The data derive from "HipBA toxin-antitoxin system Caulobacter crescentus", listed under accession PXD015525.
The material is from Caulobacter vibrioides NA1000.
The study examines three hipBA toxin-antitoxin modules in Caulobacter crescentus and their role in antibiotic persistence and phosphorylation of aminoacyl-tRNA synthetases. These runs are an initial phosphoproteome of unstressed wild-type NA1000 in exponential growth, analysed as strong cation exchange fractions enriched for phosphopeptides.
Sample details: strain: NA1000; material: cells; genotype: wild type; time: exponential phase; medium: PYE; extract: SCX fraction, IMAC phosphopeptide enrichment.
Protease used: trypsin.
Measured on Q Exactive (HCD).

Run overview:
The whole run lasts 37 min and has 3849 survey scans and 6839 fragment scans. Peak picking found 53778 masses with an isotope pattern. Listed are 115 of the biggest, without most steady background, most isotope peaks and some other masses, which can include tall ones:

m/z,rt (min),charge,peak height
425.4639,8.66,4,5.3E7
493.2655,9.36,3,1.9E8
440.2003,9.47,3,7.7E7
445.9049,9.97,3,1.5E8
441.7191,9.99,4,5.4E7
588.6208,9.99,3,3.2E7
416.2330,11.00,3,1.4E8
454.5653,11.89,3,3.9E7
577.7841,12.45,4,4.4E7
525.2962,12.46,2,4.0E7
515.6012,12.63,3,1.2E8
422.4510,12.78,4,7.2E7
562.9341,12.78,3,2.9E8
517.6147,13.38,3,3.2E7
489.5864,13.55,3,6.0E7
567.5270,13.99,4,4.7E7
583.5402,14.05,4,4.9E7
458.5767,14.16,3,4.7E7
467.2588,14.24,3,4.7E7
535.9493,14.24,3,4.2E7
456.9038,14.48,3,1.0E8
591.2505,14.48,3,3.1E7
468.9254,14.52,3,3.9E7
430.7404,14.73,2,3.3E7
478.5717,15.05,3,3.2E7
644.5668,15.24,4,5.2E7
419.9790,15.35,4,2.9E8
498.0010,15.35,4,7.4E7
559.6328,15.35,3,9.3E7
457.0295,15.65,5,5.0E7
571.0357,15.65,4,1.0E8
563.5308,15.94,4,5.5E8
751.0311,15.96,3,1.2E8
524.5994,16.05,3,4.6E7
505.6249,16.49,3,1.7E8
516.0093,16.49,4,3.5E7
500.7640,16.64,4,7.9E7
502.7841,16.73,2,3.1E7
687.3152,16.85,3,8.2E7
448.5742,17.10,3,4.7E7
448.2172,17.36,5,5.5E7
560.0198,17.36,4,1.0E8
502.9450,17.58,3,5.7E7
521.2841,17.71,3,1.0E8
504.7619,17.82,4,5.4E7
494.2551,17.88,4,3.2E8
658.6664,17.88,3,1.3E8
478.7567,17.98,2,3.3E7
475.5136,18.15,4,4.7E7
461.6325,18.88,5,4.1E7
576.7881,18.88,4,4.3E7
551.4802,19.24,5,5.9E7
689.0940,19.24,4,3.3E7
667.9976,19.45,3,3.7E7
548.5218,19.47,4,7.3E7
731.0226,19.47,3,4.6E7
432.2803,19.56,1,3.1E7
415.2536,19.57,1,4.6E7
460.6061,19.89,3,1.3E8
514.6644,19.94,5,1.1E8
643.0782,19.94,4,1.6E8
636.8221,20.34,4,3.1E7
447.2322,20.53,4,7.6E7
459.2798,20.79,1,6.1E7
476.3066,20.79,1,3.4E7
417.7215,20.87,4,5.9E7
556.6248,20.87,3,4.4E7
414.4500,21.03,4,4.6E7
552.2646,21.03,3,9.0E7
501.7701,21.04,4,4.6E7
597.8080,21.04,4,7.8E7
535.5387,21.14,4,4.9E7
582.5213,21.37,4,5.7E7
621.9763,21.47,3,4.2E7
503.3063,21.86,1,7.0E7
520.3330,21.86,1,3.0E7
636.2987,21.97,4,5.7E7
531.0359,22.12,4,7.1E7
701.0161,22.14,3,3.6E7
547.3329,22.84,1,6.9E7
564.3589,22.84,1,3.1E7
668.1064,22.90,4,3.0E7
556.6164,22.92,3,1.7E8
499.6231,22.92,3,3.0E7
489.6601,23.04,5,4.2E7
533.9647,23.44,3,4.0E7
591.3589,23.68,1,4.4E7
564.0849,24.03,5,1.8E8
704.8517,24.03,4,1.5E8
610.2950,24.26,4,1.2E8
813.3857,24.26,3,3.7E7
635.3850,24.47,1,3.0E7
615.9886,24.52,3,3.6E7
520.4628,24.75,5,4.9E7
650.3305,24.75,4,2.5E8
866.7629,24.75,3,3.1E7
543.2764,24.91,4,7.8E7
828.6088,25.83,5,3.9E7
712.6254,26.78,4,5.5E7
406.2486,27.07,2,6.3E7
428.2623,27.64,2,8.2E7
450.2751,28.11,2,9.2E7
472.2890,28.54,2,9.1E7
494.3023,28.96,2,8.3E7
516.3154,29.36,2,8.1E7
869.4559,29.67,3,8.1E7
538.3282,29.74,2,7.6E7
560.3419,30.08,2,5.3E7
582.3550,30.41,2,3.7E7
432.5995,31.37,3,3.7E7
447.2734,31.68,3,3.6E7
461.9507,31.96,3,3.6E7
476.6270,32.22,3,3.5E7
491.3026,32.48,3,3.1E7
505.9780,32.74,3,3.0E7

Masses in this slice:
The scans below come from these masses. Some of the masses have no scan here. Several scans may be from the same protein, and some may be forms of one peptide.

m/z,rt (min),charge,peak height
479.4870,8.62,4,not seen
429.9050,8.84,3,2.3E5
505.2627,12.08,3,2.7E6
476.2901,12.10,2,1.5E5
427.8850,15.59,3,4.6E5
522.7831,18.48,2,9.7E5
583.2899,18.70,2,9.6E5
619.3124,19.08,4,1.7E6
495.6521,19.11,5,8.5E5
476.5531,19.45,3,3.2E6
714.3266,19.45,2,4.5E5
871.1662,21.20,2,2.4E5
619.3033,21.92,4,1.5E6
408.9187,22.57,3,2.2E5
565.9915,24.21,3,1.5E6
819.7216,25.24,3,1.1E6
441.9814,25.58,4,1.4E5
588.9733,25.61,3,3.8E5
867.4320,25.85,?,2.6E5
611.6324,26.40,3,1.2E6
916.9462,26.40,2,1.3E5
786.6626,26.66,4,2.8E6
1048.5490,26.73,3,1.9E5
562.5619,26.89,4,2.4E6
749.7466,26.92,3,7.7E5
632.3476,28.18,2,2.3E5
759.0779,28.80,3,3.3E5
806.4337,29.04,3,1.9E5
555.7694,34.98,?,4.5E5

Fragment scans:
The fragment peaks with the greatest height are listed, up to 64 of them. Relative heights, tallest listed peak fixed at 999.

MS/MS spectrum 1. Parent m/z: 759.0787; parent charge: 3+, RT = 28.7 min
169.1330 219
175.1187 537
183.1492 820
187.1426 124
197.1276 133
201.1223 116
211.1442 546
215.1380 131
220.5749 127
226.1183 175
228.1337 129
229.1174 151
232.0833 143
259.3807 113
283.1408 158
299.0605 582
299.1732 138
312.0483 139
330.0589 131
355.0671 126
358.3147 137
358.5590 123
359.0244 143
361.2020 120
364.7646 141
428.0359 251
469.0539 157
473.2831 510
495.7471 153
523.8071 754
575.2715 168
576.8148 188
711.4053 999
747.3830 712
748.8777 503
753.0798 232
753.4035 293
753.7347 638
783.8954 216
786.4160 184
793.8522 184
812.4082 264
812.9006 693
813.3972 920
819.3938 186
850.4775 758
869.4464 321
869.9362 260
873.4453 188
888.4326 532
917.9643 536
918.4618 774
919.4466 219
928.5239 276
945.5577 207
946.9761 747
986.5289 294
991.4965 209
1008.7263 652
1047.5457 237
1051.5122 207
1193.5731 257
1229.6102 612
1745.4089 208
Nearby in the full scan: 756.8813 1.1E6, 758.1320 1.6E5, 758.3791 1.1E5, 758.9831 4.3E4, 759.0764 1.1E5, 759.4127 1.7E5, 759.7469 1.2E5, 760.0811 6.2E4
Candidate sequences: unidentified

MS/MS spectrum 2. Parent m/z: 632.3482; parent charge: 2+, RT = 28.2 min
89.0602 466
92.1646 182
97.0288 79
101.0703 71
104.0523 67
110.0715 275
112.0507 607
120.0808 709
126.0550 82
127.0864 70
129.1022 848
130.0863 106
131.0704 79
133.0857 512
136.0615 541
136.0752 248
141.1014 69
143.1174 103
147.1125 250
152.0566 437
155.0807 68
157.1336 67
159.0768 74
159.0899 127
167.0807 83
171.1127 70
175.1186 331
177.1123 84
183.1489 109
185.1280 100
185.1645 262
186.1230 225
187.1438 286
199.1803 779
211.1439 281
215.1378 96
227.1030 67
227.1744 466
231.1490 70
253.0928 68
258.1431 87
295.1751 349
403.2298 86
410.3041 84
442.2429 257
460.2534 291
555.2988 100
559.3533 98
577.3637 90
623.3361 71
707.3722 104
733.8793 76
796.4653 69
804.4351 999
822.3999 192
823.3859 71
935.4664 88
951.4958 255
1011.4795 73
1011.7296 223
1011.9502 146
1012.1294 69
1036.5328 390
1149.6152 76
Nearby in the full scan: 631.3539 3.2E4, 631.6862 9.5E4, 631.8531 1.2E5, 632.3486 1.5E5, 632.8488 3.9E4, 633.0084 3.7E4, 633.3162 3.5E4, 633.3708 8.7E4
Candidate sequences: none found

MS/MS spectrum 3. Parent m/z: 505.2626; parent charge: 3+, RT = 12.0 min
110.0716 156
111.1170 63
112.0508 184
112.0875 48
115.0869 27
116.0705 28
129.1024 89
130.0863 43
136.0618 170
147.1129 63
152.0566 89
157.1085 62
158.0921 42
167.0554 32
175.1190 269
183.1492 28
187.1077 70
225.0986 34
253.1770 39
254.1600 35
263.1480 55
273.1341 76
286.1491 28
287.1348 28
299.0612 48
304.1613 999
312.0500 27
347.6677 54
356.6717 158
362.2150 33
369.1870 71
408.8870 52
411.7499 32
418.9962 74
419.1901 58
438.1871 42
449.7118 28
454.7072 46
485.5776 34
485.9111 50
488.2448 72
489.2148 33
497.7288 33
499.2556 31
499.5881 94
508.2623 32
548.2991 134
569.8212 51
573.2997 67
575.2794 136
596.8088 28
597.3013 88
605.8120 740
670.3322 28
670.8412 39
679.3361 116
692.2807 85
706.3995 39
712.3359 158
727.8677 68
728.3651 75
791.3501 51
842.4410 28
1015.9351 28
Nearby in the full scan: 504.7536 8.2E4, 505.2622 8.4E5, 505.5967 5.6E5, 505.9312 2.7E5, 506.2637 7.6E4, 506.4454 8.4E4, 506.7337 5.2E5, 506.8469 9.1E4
Candidate sequences:
- RPDRVVVGTDDER [confident]
Peak labels: 112.0875 is imm R-NH3 | 157.1085 is y1-H2O | 158.0921 is y1-NH3 | 175.1190 is y1 | 254.1600 is b2 | 263.1480 is b4(2+) | 286.1491 is y2-H2O | 287.1348 is y2-NH3 | 304.1613 is y2 | 362.2150 is b6(2+) | 369.1870 is b3 | 411.7499 is b7(2+) | 419.1901 is y3 | 499.2556 is parent-H2O(3+) | 499.5881 is parent-NH3(3+) | 508.2623 is b4-NH3 | 548.2991 is b10(2+) | 573.2997 is y10(2+) | 596.8088 is b11-H2O(2+) | 597.3013 is b11-NH3(2+) | 605.8120 is b11(2+) | 670.3322 is b12(2+) | 679.3361 is y12(2+) | 692.2807 is y6 | 706.3995 is b6-NH3 | 791.3501 is y7

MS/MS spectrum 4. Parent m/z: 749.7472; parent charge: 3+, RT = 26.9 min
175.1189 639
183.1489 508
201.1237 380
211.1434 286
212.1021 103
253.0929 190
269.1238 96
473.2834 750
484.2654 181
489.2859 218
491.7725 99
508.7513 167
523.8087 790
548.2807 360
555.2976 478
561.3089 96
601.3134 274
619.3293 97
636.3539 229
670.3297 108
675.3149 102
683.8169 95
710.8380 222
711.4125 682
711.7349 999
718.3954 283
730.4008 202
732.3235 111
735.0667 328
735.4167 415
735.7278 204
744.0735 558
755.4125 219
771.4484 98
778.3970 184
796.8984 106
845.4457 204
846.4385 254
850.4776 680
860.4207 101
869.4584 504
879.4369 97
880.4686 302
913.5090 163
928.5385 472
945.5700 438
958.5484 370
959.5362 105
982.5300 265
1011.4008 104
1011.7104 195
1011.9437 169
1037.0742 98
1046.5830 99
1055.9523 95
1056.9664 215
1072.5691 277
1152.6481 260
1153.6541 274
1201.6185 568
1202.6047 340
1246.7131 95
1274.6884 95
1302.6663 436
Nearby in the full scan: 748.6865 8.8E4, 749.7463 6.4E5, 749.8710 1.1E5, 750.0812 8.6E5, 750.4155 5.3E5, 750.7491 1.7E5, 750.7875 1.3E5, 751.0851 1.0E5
Candidate sequences:
- DLYRPLSLNETPIVFTGRR [confident]
Peak labels: 175.1189 is y1 | 183.1489 is internal-PL-CO | 201.1237 is a2 | 211.1434 is internal-PL | 473.2834 is y8(2+) | 489.2859 is y4 | 523.8087 is y9(2+) | 548.2807 is b4 | 601.3134 is b10(2+) | 619.3293 is y5-NH3 | 636.3539 is y5 | 718.3954 is y6-NH3 | 735.4167 is y6 | 744.0735 is parent-NH3(3+) | 845.4457 is b7 | 850.4776 is y15(2+) | 928.5385 is y16(2+) | 945.5700 is y8 | 958.5484 is b8 | 1037.0742 is b18(2+) | 1072.5691 is b9 | 1201.6185 is b10 | 1302.6663 is b11

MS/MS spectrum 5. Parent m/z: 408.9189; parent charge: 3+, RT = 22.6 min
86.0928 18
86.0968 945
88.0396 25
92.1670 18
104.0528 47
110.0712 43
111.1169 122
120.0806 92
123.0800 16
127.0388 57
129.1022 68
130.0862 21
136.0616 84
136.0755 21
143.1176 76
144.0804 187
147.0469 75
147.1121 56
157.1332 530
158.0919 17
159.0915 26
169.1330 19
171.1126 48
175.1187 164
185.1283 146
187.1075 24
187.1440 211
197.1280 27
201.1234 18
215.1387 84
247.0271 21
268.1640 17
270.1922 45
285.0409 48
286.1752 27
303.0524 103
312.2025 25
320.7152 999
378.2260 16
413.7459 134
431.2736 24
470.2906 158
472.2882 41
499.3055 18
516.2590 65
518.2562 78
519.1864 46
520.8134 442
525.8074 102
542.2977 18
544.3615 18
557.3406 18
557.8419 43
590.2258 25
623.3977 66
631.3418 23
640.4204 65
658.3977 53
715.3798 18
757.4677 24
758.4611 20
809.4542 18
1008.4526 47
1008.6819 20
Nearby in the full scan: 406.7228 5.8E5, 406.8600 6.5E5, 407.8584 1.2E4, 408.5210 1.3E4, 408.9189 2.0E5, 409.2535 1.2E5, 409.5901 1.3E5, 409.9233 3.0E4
Candidate sequences:
- ALTLADPIRVR [confident]
Peak labels: 86.0968 is imm L/I | 88.0396 is imm D | 157.1332 is a2 | 158.0919 is y1-NH3 | 175.1187 is y1 | 185.1283 is b2 | 187.1440 is internal-LT-CO | 197.1280 is internal-LT-H2O | 215.1387 is internal-LT | 268.1640 is b3-H2O | 270.1922 is internal-IR | 286.1752 is b3 | 312.2025 is y5-NH3(2+) | 320.7152 is y5(2+) | 378.2260 is y6(2+) | 413.7459 is y7(2+) | 470.2906 is b5 | 520.8134 is y9(2+) | 623.3977 is y5-NH3 | 640.4204 is y5 | 809.4542 is y7-NH3

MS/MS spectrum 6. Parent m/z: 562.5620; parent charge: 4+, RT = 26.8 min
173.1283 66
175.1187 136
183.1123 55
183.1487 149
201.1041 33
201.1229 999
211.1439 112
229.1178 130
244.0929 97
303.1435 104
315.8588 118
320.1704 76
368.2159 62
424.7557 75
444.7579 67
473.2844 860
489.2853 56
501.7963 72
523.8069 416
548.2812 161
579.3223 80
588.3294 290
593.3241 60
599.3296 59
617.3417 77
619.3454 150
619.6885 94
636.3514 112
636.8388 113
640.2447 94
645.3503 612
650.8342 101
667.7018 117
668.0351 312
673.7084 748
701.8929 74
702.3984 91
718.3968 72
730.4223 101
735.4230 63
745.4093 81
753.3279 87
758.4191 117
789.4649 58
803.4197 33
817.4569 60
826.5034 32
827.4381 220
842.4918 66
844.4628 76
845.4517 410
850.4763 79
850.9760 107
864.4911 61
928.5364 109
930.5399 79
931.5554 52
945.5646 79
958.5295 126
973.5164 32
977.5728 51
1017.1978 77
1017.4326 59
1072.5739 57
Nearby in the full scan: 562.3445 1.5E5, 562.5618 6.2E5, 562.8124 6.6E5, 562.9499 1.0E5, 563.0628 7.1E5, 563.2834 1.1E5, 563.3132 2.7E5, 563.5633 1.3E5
The same neutral mass as scan 4, in a different charge state and at about the same time. The peaks in common include scan 4's y1, y4, y5, y6, y8, y8(2+), y9(2+) and y15(2+).
Candidate sequences:
- DLYRPLSLNETPIVFTGRR [confident]
Peak labels: 175.1187 is y1 | 183.1487 is internal-PL-CO | 201.1229 is a2 | 211.1439 is internal-PL | 229.1178 is b2 | 244.0929 is internal-NE | 315.8588 is y8(3+) | 320.1704 is internal-YR | 368.2159 is y6(2+) | 424.7557 is y7(2+) | 473.2844 is y8(2+) | 489.2853 is y4 | 523.8069 is y9(2+) | 548.2812 is b4 | 579.3223 is y10-H2O(2+) | 588.3294 is y10(2+) | 636.3514 is y5 | 636.8388 is y11-NH3(2+) | 645.3503 is y11(2+) | 673.7084 is y17(3+) | 701.8929 is y12(2+) | 702.3984 is y12(2+) iso1 | 718.3968 is y6-NH3 | 730.4223 is a6 | 735.4230 is y6 | 745.4093 is y13(2+) | 758.4191 is b6 | 817.4569 is a7 | 827.4381 is b7-H2O | 845.4517 is b7 | 850.4763 is y15(2+) | 850.9760 is y15(2+) iso1 | 930.5399 is a8 | 945.5646 is y8 | 958.5295 is b8 | 1072.5739 is b9

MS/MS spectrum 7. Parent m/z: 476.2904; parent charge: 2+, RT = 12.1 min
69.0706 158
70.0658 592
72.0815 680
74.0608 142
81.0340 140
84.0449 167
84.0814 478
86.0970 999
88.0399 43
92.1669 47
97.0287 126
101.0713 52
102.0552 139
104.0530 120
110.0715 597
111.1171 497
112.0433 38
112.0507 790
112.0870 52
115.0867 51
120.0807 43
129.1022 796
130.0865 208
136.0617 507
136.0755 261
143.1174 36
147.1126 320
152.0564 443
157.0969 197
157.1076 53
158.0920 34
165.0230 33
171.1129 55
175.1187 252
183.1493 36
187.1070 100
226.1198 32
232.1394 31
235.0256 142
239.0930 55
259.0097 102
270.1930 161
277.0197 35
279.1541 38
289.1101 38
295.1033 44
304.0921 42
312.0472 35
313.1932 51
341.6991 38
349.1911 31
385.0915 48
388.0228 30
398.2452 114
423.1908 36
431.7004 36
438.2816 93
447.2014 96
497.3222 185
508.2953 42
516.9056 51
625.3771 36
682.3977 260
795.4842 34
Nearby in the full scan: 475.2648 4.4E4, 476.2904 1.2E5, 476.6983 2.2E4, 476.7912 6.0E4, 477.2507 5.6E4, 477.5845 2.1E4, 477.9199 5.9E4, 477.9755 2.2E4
Candidate sequences:
- GVLGGAPPRK [tentative]
Peak labels: 70.0658 is imm P | 72.0815 is imm V | 84.0814 is imm K-NH3 | 86.0970 is imm L/I | 112.0870 is imm R-NH3 | 129.1022 is a2 | 130.0865 is y1-NH3 | 143.1174 is internal-LG-CO | 147.1126 is y1 | 157.0969 is b2 | 171.1129 is internal-LG | 226.1198 is internal-GAP | 313.1932 is y6(2+) | 341.6991 is y7(2+) | 398.2452 is y8(2+) | 497.3222 is y4 | 625.3771 is y6 | 682.3977 is y7 | 795.4842 is y8

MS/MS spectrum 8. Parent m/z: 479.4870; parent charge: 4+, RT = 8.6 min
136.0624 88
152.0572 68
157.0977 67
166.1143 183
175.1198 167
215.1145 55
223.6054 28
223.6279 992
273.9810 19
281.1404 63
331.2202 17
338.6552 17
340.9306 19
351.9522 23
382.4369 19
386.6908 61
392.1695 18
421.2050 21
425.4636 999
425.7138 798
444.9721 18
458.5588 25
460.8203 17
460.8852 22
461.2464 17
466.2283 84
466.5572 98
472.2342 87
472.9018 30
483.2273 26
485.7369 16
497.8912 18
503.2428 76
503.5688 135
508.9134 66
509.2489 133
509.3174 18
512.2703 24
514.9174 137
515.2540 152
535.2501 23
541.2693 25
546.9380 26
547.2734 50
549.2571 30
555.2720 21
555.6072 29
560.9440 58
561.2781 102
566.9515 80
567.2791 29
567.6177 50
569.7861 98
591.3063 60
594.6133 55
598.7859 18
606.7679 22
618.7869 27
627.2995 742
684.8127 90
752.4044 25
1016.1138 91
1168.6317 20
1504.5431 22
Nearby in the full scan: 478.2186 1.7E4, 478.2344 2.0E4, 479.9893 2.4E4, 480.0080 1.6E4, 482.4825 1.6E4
Candidate sequences: no reliable match

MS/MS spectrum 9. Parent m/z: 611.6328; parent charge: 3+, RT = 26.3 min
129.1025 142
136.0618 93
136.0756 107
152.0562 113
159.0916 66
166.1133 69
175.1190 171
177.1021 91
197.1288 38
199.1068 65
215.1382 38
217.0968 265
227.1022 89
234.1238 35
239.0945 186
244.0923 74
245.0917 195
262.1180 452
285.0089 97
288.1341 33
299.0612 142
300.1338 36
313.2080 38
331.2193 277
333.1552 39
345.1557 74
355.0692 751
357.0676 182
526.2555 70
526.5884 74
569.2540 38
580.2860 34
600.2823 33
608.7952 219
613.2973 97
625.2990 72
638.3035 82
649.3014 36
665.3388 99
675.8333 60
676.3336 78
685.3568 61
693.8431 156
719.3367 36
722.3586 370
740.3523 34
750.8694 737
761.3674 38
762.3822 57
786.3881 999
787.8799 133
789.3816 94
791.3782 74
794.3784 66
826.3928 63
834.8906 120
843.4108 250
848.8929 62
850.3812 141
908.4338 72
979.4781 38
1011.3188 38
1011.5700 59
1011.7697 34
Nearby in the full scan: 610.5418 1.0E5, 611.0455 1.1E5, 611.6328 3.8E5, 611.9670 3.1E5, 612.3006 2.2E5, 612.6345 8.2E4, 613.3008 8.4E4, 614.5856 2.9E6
Candidate sequences:
- FNAGGGLGYAFFQGDRR [confident]
Peak labels: 136.0756 is imm Y | 166.1133 is y2(2+) | 175.1190 is y1 | 234.1238 is a2 | 245.0917 is b2-NH3 | 262.1180 is b2 | 313.2080 is y2-H2O | 331.2193 is y2 | 333.1552 is b3 | 580.2860 is y9(2+) | 600.2823 is b7-NH3 | 608.7952 is y10(2+) | 665.3388 is y11(2+) | 693.8431 is y12(2+) | 722.3586 is y13(2+) | 750.8694 is y14(2+) | 761.3674 is y6-NH3 | 786.3881 is y15(2+) | 834.8906 is y16-NH3(2+) | 843.4108 is y16(2+) | 979.4781 is y8-NH3

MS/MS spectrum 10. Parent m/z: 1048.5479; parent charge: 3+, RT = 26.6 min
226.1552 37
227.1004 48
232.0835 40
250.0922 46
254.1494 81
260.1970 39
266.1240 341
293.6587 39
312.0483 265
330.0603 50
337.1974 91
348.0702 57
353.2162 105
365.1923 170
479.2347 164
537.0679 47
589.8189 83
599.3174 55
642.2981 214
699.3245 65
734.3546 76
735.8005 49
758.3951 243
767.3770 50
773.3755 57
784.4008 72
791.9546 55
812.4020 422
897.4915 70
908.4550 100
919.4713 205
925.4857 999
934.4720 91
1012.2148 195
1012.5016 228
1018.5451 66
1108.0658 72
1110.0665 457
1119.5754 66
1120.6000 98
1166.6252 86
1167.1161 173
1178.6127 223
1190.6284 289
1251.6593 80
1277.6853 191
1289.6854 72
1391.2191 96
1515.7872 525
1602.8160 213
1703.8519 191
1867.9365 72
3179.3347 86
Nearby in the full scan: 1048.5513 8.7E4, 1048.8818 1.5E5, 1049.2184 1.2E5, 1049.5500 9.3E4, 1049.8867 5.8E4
Candidate sequences:
- AGHVNYGIIPGVVYTSPEVATVGKTEDELK [confident]
Peak labels: 227.1004 is internal-PE | 254.1494 is internal-PGV | 260.1970 is y2 | 266.1240 is b3 | 337.1974 is a4 | 353.2162 is internal-PGVV | 365.1923 is b4 | 479.2347 is b5 | 589.8189 is b12(2+) | 642.2981 is b6 | 699.3245 is b7 | 734.3546 is y6 | 758.3951 is y14(2+) | 812.4020 is b8 | 897.4915 is a9 | 908.4550 is b9-NH3 | 919.4713 is y8 | 925.4857 is b9 | 1018.5451 is y9 | 1110.0665 is y21(2+) | 1119.5754 is y10 | 1166.6252 is y22(2+) | 1178.6127 is b12 | 1190.6284 is y11 | 1251.6593 is y24(2+) | 1277.6853 is b13 | 1289.6854 is y12 | 1515.7872 is y14 | 1602.8160 is y15 | 1703.8519 is y16

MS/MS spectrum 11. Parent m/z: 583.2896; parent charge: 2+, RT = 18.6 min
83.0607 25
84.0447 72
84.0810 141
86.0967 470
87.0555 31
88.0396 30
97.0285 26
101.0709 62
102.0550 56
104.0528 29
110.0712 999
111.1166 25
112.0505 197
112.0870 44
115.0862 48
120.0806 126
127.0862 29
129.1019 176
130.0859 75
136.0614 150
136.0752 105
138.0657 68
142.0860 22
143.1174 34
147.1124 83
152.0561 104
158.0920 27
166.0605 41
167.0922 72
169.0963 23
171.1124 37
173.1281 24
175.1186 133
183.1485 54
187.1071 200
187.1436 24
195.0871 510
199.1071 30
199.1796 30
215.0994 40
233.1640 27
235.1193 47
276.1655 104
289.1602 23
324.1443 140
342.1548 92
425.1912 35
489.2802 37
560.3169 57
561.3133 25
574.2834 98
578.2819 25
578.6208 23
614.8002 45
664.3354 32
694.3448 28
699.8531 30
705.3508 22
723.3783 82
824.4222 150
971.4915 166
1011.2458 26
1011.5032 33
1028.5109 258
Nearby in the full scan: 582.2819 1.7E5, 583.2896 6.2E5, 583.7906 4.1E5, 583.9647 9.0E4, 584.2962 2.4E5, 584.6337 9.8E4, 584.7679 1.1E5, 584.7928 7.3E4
Candidate sequences:
- HGFTYASIGRG [confident]
Peak labels: 86.0967 is imm L/I | 110.0712 is imm H | 112.0870 is imm R-NH3 | 120.0806 is imm F | 136.0752 is imm Y | 143.1174 is internal-IG-CO | 167.0922 is a2 | 171.1124 is internal-IG | 195.0871 is b2 | 289.1602 is y3 | 324.1443 is b3-H2O | 342.1548 is b3 | 425.1912 is b4-H2O | 489.2802 is y5 | 560.3169 is y6 | 574.2834 is parent-H2O(2+) | 723.3783 is y7 | 824.4222 is y8 | 971.4915 is y9 | 1028.5109 is y10

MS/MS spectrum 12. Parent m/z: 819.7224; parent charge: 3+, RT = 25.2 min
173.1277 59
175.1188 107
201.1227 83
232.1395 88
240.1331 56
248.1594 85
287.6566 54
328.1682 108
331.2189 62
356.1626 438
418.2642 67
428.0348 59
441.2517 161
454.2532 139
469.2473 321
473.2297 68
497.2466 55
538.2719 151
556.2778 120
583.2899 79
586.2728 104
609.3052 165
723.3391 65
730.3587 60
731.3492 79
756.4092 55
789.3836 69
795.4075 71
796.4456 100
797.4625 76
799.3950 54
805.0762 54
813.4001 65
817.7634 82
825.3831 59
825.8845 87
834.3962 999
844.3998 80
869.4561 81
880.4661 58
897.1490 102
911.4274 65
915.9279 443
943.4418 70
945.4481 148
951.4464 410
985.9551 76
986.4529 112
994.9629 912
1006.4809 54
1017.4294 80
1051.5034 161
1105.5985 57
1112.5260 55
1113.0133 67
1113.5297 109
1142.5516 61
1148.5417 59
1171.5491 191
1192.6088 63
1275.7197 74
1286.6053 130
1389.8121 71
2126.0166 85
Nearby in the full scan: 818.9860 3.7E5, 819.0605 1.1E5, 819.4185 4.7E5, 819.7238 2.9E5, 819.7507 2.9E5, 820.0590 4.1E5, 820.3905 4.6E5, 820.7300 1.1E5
Candidate sequences:
- (-17.03)-QMLLSAYPQRDPETNFEHAAR [confident]
Peak labels: 173.1277 is internal-LS-CO | 175.1188 is y1 | 201.1227 is internal-LS | 328.1682 is a3 | 356.1626 is b3 | 441.2517 is a4 | 454.2532 is y4 | 469.2473 is b4 | 473.2297 is y8(2+) | 497.2466 is internal-PQRD | 538.2719 is b5-H2O | 556.2778 is b5 | 583.2899 is y5 | 586.2728 is y10(2+) | 609.3052 is b6-H2O | 723.3391 is internal-PQRDPE | 730.3587 is y6 | 825.3831 is y14-H2O(2+) | 825.8845 is y14-NH3(2+) | 834.3962 is y14(2+) | 844.3998 is y7 | 915.9279 is y15(2+) | 945.4481 is y8 | 951.4464 is y16(2+) | 985.9551 is y17-H2O(2+) | 986.4529 is y17-NH3(2+) | 994.9629 is y17(2+) | 1051.5034 is y18(2+) | 1171.5491 is y10 | 1286.6053 is b11

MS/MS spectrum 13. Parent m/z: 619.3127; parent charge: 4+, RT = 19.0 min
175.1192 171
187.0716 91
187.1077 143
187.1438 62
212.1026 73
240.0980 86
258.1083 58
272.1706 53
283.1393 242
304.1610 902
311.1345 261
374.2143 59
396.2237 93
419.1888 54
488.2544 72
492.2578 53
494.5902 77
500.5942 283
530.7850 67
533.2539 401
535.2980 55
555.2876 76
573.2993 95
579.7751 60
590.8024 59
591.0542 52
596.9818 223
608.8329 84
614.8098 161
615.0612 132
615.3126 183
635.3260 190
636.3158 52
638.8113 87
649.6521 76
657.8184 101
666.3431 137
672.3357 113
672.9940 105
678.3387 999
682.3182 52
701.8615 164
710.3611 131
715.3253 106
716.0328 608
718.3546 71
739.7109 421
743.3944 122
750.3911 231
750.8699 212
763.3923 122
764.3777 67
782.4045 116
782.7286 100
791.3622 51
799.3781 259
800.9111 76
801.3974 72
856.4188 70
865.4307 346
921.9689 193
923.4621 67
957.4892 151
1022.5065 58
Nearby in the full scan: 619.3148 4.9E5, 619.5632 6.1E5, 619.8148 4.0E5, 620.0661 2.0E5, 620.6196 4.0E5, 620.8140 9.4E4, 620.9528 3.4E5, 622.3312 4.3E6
Against scan 3, this peptide measures about 960.46 Da heavier. The peaks in common include that scan's y1, y2, y3 and y10(2+).
Candidate sequences:
- EGAAIEDFKRPDRVVVGTDDER [confident]
Peak labels: 175.1192 is y1 | 187.0716 is b2 | 240.0980 is b3-H2O | 258.1083 is b3 | 304.1610 is y2 | 311.1345 is b4-H2O | 419.1888 is y3 | 573.2993 is y10(2+) | 596.9818 is y15(3+) | 614.8098 is parent-H2O(4+) | 615.0612 is parent-NH3(4+) | 615.3126 is parent-NH3(4+) iso1 | 635.3260 is y16(3+) | 678.3387 is y17(3+) | 716.0328 is y18(3+) | 739.7109 is y19(3+) | 763.3923 is y20(3+) | 782.4045 is y21(3+)

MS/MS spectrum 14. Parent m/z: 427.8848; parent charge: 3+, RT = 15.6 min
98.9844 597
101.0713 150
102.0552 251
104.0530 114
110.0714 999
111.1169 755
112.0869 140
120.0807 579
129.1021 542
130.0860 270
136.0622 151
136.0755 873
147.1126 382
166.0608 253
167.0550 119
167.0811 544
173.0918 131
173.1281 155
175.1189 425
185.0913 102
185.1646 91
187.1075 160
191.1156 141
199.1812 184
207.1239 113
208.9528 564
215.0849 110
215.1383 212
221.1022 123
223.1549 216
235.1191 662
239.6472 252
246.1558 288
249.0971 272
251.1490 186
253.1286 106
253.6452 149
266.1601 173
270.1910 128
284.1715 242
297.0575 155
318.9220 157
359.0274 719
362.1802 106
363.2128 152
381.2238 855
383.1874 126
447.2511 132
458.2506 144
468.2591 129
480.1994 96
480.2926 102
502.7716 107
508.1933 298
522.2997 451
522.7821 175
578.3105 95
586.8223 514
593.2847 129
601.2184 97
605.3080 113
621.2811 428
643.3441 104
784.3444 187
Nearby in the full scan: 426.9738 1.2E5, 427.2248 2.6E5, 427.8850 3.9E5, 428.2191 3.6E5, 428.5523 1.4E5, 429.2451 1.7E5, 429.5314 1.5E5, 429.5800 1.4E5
Candidate sequences:
- EMQHLYVPHK [tentative]
- EMQHIYVPHK [tentative]
Leucine and isoleucine cannot be told apart here.
Peak labels for the leading candidate: 101.0713 is imm Q | 102.0552 is a1 | 104.0530 is imm M | 110.0714 is imm H | 129.1021 is y1-H2O | 130.0860 is y1-NH3 | 136.0755 is imm Y | 147.1126 is y1 | 191.1156 is y3(2+) | 266.1601 is y2-H2O | 284.1715 is y2 | 363.2128 is y3-H2O | 381.2238 is y3 | 447.2511 is y7(2+) | 480.2926 is y4 | 502.7716 is y8-NH3(2+) | 508.1933 is b4-H2O | 621.2811 is b5-H2O | 784.3444 is b6-H2O

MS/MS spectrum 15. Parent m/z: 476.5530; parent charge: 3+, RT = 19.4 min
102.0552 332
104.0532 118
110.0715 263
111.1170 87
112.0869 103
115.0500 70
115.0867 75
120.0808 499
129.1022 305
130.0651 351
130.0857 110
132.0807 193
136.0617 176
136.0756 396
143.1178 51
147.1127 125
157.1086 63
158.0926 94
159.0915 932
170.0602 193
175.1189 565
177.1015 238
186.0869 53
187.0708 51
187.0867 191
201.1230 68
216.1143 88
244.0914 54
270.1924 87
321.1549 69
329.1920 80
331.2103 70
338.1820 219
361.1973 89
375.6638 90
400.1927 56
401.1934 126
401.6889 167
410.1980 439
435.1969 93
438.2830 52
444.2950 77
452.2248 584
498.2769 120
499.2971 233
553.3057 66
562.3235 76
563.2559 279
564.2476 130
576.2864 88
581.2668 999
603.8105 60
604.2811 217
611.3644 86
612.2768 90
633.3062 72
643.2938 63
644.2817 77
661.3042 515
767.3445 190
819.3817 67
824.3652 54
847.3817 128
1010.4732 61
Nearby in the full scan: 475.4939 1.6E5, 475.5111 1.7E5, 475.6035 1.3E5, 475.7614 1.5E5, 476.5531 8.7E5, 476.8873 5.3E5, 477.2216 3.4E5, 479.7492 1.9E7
Candidate sequences:
- GFRNEGWENYR [confident]
Peak labels: 102.0552 is imm E | 112.0869 is imm R-NH3 | 120.0808 is imm F | 136.0756 is imm Y | 157.1086 is y1-H2O | 158.0926 is y1-NH3 | 159.0915 is imm W | 175.1189 is y1 | 177.1015 is a2 | 187.0708 is internal-EG | 187.0867 is b2-H2O | 244.0914 is internal-NE | 321.1549 is y2-NH3 | 338.1820 is y2 | 361.1973 is b3 | 375.6638 is y5-NH3(2+) | 400.1927 is internal-RNE | 435.1969 is y3-NH3 | 452.2248 is y3 | 563.2559 is y4-H2O | 576.2864 is a5 | 581.2668 is y4 | 604.2811 is b5 | 612.2768 is y9(2+) | 633.3062 is a6 | 643.2938 is b6-H2O | 644.2817 is b6-NH3 | 661.3042 is b6 | 767.3445 is y5 | 819.3817 is a7 | 824.3652 is y6 | 847.3817 is b7

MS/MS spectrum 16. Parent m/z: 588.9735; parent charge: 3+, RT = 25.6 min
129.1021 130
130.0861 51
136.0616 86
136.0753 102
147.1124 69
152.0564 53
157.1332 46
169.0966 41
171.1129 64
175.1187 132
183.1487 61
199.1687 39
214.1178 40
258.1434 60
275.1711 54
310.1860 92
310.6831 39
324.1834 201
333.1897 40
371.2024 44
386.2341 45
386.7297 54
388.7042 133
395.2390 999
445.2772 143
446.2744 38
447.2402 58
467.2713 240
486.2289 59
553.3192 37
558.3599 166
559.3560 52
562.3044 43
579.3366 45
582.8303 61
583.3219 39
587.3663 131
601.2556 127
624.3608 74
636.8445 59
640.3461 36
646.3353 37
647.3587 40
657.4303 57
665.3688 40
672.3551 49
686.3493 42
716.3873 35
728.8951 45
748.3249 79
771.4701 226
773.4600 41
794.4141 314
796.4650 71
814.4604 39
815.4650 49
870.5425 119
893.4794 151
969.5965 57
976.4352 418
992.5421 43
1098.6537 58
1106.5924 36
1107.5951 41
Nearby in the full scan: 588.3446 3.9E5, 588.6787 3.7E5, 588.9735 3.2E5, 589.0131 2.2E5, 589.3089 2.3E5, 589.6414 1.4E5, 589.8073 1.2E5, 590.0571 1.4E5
Candidate sequences:
- RVDDDFIDPLTFRR [confident]
Peak labels: 175.1187 is y1 | 371.2024 is b3 | 386.2341 is y6-H2O(2+) | 386.7297 is y6-NH3(2+) | 395.2390 is y6(2+) | 486.2289 is b4 | 562.3044 is y4-NH3 | 579.3366 is y4 | 582.8303 is y9(2+) | 601.2556 is b5 | 640.3461 is y10(2+) | 748.3249 is b6 | 771.4701 is y6-H2O | 976.4352 is b8
Probably mixed in: RVPNPTEVVNVLGIQK, 3+, precursor 588.34. Ions: 147.1124 is y1 | 275.1711 is y2 | 445.2772 is y4 | 467.2713 is b4 | 558.3599 is y5 | 657.4303 is y6 | 665.3688 is b6 | 794.4141 is b7 | 870.5425 is y8 | 893.4794 is b8 | 1098.6537 is y10 | 1106.5924 is b10

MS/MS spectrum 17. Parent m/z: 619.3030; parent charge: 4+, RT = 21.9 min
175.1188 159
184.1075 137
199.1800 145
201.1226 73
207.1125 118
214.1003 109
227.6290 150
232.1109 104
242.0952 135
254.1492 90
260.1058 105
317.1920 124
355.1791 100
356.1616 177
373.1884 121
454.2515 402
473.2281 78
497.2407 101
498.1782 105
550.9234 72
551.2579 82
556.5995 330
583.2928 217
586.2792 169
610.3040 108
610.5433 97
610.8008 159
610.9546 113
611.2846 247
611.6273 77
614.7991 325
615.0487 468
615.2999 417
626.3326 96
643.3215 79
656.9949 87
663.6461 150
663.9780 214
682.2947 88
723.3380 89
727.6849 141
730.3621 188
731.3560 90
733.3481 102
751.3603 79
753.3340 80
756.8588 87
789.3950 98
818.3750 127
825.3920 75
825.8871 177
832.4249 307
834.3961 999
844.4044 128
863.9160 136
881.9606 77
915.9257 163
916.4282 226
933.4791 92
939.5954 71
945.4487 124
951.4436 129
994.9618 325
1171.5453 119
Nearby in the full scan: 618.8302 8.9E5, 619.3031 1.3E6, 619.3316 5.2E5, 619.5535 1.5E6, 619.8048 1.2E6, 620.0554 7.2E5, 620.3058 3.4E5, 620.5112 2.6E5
Against scan 12, this peptide measures about 17.04 Da heavier. Recurring here: scan 12's y8, y8(2+), y10, y10(2+), y14(2+), y15(2+), y16(2+) and y17(2+).
Candidate sequences:
- QMLLSAYPQRDPETNFEHAAR [confident]
Peak labels: 175.1188 is y1 | 201.1226 is internal-LS | 227.6290 is y4(2+) | 232.1109 is a2 | 242.0952 is b2-H2O | 260.1058 is b2 | 317.1920 is y3 | 355.1791 is b3-H2O | 356.1616 is b3-NH3 | 373.1884 is b3 | 454.2515 is y4 | 473.2281 is y8(2+) | 556.5995 is y14(3+) | 583.2928 is y5 | 586.2792 is y10(2+) | 610.9546 is y15(3+) | 614.7991 is parent-H2O(4+) | 615.0487 is parent-NH3(4+) | 615.2999 is parent-NH3(4+) iso1 | 626.3326 is b6-H2O | 643.3215 is b11-H2O(2+) | 663.6461 is y17(3+) | 663.9780 is y17(3+) iso1 | 723.3380 is internal-PQRDPE | 730.3621 is y6 | 756.8588 is b13-NH3(2+) | 789.3950 is b7-H2O | 825.3920 is y14-H2O(2+) | 825.8871 is y14-NH3(2+) | 834.3961 is y14(2+) | 844.4044 is y7 | 863.9160 is b15-H2O(2+) | 915.9257 is y15(2+) | 916.4282 is y15(2+) iso1 | 945.4487 is y8 | 951.4436 is y16(2+) | 994.9618 is y17(2+) | 1171.5453 is y10

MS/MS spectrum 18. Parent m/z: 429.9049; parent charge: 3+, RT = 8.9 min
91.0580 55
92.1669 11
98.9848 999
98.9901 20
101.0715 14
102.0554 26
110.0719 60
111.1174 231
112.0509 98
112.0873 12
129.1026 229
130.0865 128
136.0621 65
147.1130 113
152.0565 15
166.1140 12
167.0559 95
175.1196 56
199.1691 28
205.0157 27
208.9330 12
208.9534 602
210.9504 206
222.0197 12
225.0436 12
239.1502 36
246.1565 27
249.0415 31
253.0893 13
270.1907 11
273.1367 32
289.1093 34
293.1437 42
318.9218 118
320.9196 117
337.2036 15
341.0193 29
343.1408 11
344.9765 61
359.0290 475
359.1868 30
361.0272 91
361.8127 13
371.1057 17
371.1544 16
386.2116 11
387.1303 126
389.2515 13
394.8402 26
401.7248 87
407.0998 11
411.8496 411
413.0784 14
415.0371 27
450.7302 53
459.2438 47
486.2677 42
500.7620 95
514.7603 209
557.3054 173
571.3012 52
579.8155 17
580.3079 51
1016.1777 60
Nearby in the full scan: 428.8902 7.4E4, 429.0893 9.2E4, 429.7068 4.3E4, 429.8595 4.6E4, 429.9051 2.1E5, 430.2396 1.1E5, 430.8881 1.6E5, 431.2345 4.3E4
Candidate sequences:
- VRTEEREQIK [fairly confident]
Peak labels: 101.0715 is imm Q | 102.0554 is imm E | 112.0873 is imm R-NH3 | 129.1026 is y1-H2O | 130.0865 is y1-NH3 | 147.1130 is y1 | 239.1502 is b2-NH3 | 337.2036 is y5(2+) | 386.2116 is b6(2+) | 401.7248 is y6(2+) | 450.7302 is b7(2+) | 486.2677 is b4 | 514.7603 is b8(2+) | 571.3012 is b9(2+)

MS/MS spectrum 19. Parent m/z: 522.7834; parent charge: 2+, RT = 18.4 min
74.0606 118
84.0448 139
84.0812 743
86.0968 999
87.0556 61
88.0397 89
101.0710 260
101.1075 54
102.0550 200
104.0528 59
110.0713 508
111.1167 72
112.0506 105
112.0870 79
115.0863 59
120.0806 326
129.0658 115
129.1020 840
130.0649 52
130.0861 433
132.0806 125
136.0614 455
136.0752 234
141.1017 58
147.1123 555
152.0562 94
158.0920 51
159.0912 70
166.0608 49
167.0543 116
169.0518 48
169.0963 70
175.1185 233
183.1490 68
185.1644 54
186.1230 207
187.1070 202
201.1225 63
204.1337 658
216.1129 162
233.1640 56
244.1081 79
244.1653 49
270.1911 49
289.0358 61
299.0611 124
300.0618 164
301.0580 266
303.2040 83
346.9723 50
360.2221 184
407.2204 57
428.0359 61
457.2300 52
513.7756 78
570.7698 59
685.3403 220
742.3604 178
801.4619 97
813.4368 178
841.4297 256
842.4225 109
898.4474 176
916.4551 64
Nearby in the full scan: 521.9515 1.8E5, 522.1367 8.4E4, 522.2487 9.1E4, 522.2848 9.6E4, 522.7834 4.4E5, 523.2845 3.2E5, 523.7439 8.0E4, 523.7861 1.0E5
Candidate sequences:
- GWGRIDGVGK [confident]
Peak labels: 84.0812 is imm K-NH3 | 86.0968 is imm L/I | 88.0397 is imm D | 101.1075 is imm K | 112.0870 is imm R-NH3 | 129.1020 is y1-H2O | 130.0861 is y1-NH3 | 147.1123 is y1 | 159.0912 is imm W | 186.1230 is y2-H2O | 187.1070 is y2-NH3 | 204.1337 is y2 | 216.1129 is a2 | 244.1081 is b2 | 303.2040 is y3 | 360.2221 is y4 | 457.2300 is b4 | 513.7756 is parent-H2O(2+) | 685.3403 is b6 | 742.3604 is b7 | 801.4619 is y8 | 813.4368 is a8 | 841.4297 is b8 | 898.4474 is b9

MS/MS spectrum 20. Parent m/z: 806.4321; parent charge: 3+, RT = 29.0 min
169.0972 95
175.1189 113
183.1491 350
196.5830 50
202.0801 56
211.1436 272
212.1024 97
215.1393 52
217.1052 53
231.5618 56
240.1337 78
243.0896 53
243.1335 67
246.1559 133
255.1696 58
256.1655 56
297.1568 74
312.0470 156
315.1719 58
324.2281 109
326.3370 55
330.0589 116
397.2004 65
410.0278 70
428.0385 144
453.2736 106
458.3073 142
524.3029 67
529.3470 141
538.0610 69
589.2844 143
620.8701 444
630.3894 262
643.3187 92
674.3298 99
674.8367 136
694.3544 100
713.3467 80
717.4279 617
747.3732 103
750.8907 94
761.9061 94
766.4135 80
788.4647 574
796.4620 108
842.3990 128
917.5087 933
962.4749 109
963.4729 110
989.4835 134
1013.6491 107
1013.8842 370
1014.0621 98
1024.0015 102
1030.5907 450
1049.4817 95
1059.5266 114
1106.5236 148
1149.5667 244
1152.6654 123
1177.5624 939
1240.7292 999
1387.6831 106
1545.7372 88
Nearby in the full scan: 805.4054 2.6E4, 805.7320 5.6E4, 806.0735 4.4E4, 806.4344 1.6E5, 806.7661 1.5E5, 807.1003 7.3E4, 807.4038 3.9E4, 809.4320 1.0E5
Candidate sequences:
- SRFAGESGGLSGAPLLEASTAVLAR [confident]
Peak labels: 169.0972 is internal-AP | 175.1189 is y1 | 183.1491 is internal-PL-CO | 211.1436 is internal-PL | 215.1393 is internal-LE-CO | 243.1335 is internal-LE | 246.1559 is y2 | 324.2281 is internal-PLL | 453.2736 is internal-PLLE | 458.3073 is y4 | 529.3470 is y5 | 589.2844 is b13(2+) | 620.8701 is y12(2+) | 630.3894 is y6 | 694.3544 is b15(2+) | 717.4279 is y7 | 750.8907 is b16(2+) | 788.4647 is y8 | 917.5087 is y9 | 962.4749 is b10 | 963.4729 is b10 iso1 | 1030.5907 is y10 | 1106.5236 is b12 | 1149.5667 is a13 | 1177.5624 is b13 | 1240.7292 is y12 | 1387.6831 is b15

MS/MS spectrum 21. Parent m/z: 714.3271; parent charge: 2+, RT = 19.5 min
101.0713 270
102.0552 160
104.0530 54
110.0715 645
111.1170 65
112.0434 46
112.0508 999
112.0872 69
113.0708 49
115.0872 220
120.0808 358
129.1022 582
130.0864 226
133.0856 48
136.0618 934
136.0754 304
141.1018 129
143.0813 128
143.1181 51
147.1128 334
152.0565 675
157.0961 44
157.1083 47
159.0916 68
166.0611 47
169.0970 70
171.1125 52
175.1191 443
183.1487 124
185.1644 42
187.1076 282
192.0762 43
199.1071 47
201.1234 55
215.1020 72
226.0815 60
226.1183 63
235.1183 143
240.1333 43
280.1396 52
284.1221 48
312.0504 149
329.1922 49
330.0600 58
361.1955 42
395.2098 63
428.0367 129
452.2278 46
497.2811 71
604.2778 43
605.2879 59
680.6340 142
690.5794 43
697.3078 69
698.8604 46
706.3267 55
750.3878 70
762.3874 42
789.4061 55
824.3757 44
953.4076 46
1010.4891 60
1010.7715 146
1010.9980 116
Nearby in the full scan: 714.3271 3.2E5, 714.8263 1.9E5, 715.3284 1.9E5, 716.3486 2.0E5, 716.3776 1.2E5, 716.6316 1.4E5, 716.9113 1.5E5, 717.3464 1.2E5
The same neutral mass as scan 15, in a different charge state and at about the same time. Shared peaks include that scan's b3, b5, y1, y3 and y6.
Candidate sequences:
- GFRNEGWENYR [fairly confident]
Peak labels: 102.0552 is imm E | 112.0872 is imm R-NH3 | 120.0808 is imm F | 136.0754 is imm Y | 157.1083 is y1-H2O | 159.0916 is imm W | 175.1191 is y1 | 361.1955 is b3 | 452.2278 is y3 | 604.2778 is b5 | 824.3757 is y6 | 953.4076 is y7

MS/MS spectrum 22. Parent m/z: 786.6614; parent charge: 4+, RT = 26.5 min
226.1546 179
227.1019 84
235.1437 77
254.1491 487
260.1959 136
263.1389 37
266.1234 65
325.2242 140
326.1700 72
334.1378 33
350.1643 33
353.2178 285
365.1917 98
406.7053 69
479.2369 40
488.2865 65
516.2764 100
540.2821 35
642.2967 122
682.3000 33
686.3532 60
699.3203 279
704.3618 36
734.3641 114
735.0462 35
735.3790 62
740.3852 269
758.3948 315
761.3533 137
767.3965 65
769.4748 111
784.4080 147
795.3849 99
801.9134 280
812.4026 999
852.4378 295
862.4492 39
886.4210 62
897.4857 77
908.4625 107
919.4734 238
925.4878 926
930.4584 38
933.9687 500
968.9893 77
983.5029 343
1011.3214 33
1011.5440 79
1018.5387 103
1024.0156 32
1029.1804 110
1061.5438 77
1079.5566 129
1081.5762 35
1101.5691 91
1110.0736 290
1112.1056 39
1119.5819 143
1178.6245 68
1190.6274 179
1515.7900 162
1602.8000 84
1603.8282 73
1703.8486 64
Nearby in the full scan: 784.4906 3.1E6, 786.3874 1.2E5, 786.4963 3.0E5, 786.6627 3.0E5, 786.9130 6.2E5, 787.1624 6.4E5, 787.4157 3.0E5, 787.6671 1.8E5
The same neutral mass as scan 10, at another charge and at about the same time. The peaks in common include scan 10's y9, y10, y11, y14, y14(2+), y15, y16 and y21(2+).
Candidate sequences:
- AGHVNYGIIPGVVYTSPEVATVGKTEDELK [confident]
Peak labels: 227.1019 is internal-PE | 235.1437 is internal-VY-CO | 254.1491 is internal-PGV | 260.1959 is y2 | 263.1389 is internal-VY | 266.1234 is b3 | 326.1700 is internal-PEV | 350.1643 is b7(2+) | 353.2178 is internal-PGVV | 365.1917 is b4 | 406.7053 is b8(2+) | 479.2369 is b5 | 516.2764 is internal-PGVVY | 540.2821 is b11(2+) | 642.2967 is b6 | 682.3000 is b7-NH3 | 699.3203 is b7 | 734.3641 is y6 | 740.3852 is y21(3+) | 758.3948 is y14(2+) | 784.4080 is a8 | 795.3849 is b8-NH3 | 801.9134 is y15(2+) | 812.4026 is b8 | 852.4378 is y16(2+) | 862.4492 is y7 | 897.4857 is a9 | 908.4625 is b9-NH3 | 919.4734 is y8 | 925.4878 is b9 | 933.9687 is y17(2+) | 968.9893 is b19-NH3(2+) | 983.5029 is y18(2+) | 1018.5387 is y9 | 1061.5438 is y20(2+) | 1079.5566 is b11 | 1101.5691 is y10-H2O | 1110.0736 is y21(2+) | 1119.5819 is y10 | 1178.6245 is b12 | 1190.6274 is y11 | 1515.7900 is y14 | 1602.8000 is y15 | 1703.8486 is y16

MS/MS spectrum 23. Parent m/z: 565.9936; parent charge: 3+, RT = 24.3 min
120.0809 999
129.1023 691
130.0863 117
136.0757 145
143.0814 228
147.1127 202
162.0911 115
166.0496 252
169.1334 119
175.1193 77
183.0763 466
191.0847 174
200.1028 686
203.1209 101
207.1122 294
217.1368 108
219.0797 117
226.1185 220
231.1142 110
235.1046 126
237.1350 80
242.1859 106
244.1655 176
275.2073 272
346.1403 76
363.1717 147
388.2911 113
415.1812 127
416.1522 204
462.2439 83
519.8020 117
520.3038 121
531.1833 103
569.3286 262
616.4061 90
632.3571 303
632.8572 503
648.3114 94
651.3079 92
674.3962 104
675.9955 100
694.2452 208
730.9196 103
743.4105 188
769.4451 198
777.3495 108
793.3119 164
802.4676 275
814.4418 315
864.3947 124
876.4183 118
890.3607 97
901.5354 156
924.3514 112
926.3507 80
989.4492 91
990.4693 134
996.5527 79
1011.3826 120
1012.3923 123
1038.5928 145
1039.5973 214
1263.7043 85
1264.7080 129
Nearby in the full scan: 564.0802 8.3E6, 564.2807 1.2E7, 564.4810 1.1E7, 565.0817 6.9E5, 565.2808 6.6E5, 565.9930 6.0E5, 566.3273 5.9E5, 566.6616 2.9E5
Candidate sequences:
- RIIDSTGALSLPEVPK [fairly confident]
Peak labels: 129.1023 is y1-H2O | 130.0863 is y1-NH3 | 147.1127 is y1 | 244.1655 is y2 | 569.3286 is y5 | 743.4105 is b7 | 769.4451 is y7 | 814.4418 is b8 | 996.5527 is b10-H2O

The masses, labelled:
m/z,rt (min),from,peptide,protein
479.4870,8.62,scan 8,not assigned,-
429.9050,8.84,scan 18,VRTEEREQIK,"KRT5 of Homo sapiens (or a close relative), a contaminant"
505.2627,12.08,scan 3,RPDRVVVGTDDER,UDP-glucose 6-dehydrogenase (A0A0H3C951)
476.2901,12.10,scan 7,GVLGGAPPRK (uncertain),"surE, if the peptide is right"
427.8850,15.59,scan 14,EMQHLYVPHK (I or L uncertain),Circularly permuted ATP-grasp type 2 protein (A0A0H3C758)
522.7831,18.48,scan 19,GWGRIDGVGK,Dihydrolipoyl dehydrogenase (A0A0H3C3C8)
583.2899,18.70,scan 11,HGFTYASIGRG,UDP-glucose 6-dehydrogenase (A0A0H3C951)
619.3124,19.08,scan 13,EGAAIEDFKRPDRVVVGTDDER,UDP-glucose 6-dehydrogenase (A0A0H3C951)
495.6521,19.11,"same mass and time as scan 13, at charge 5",EGAAIEDFKRPDRVVVGTDDER,UDP-glucose 6-dehydrogenase (A0A0H3C951)
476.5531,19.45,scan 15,GFRNEGWENYR,NAD(P)H:FMN oxidoreductase family protein (A0A0H3C7J6)
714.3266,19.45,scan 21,GFRNEGWENYR,NAD(P)H:FMN oxidoreductase family protein (A0A0H3C7J6)
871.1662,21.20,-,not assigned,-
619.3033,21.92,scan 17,QMLLSAYPQRDPETNFEHAAR,NAD(P)H:FMN oxidoreductase family protein (A0A0H3C7J6)
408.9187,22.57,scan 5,ALTLADPIRVR,surE
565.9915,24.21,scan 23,RIIDSTGALSLPEVPK,Dihydrolipoyl dehydrogenase (A0A0H3C3C8)
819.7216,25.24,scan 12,(-17.03)-QMLLSAYPQRDPETNFEHAAR,NAD(P)H:FMN oxidoreductase family protein (A0A0H3C7J6)
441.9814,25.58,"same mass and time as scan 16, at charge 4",RVDDDFIDPLTFRR,Circularly permuted ATP-grasp type 2 protein (A0A0H3C758)
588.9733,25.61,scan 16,RVDDDFIDPLTFRR,Circularly permuted ATP-grasp type 2 protein (A0A0H3C758)
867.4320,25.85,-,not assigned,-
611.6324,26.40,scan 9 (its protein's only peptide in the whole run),FNAGGGLGYAFFQGDRR,Autotransporter protein (A0A0H3C5K7) (rests on one peptide)
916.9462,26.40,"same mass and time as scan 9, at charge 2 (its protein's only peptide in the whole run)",FNAGGGLGYAFFQGDRR,Autotransporter protein (A0A0H3C5K7) (rests on one peptide)
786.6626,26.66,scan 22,AGHVNYGIIPGVVYTSPEVATVGKTEDELK,Dihydrolipoyl dehydrogenase (A0A0H3C3C8)
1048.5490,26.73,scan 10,AGHVNYGIIPGVVYTSPEVATVGKTEDELK,Dihydrolipoyl dehydrogenase (A0A0H3C3C8)
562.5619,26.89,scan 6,DLYRPLSLNETPIVFTGRR,UDP-glucose 6-dehydrogenase (A0A0H3C951)
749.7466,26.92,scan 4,DLYRPLSLNETPIVFTGRR,UDP-glucose 6-dehydrogenase (A0A0H3C951)
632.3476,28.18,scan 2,not assigned,-
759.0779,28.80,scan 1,not assigned,-
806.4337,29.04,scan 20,SRFAGESGGLSGAPLLEASTAVLAR,Dihydroorotate dehydrogenase (quinone) (A0A0H3C744)
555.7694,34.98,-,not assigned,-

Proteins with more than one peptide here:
- Scans 3, 4, 6, 11 and 13: 4 peptides of UDP-glucose 6-dehydrogenase (CCNA_02464, A0A0H3C951). These scans cover residues 155-176, 183-201 and 425-435 of its 435 residues.
- Scans 10, 19, 22 and 23: 3 peptides of Dihydrolipoyl dehydrogenase (CCNA_00346, A0A0H3C3C8). These scans cover residues 113-122, 160-175 and 339-368 of its 466 residues.
- Scans 12, 15, 17 and 21: 2 peptides of NAD(P)H:FMN oxidoreductase family protein (CCNA_01516, A0A0H3C7J6). These scans cover residues 101-132 of its 210 residues.
- Scans 14 and 16: 2 peptides of Circularly permuted ATP-grasp type 2 protein (CCNA_01674, A0A0H3C758). These scans cover residues 148-157 and 294-307 of its 506 residues.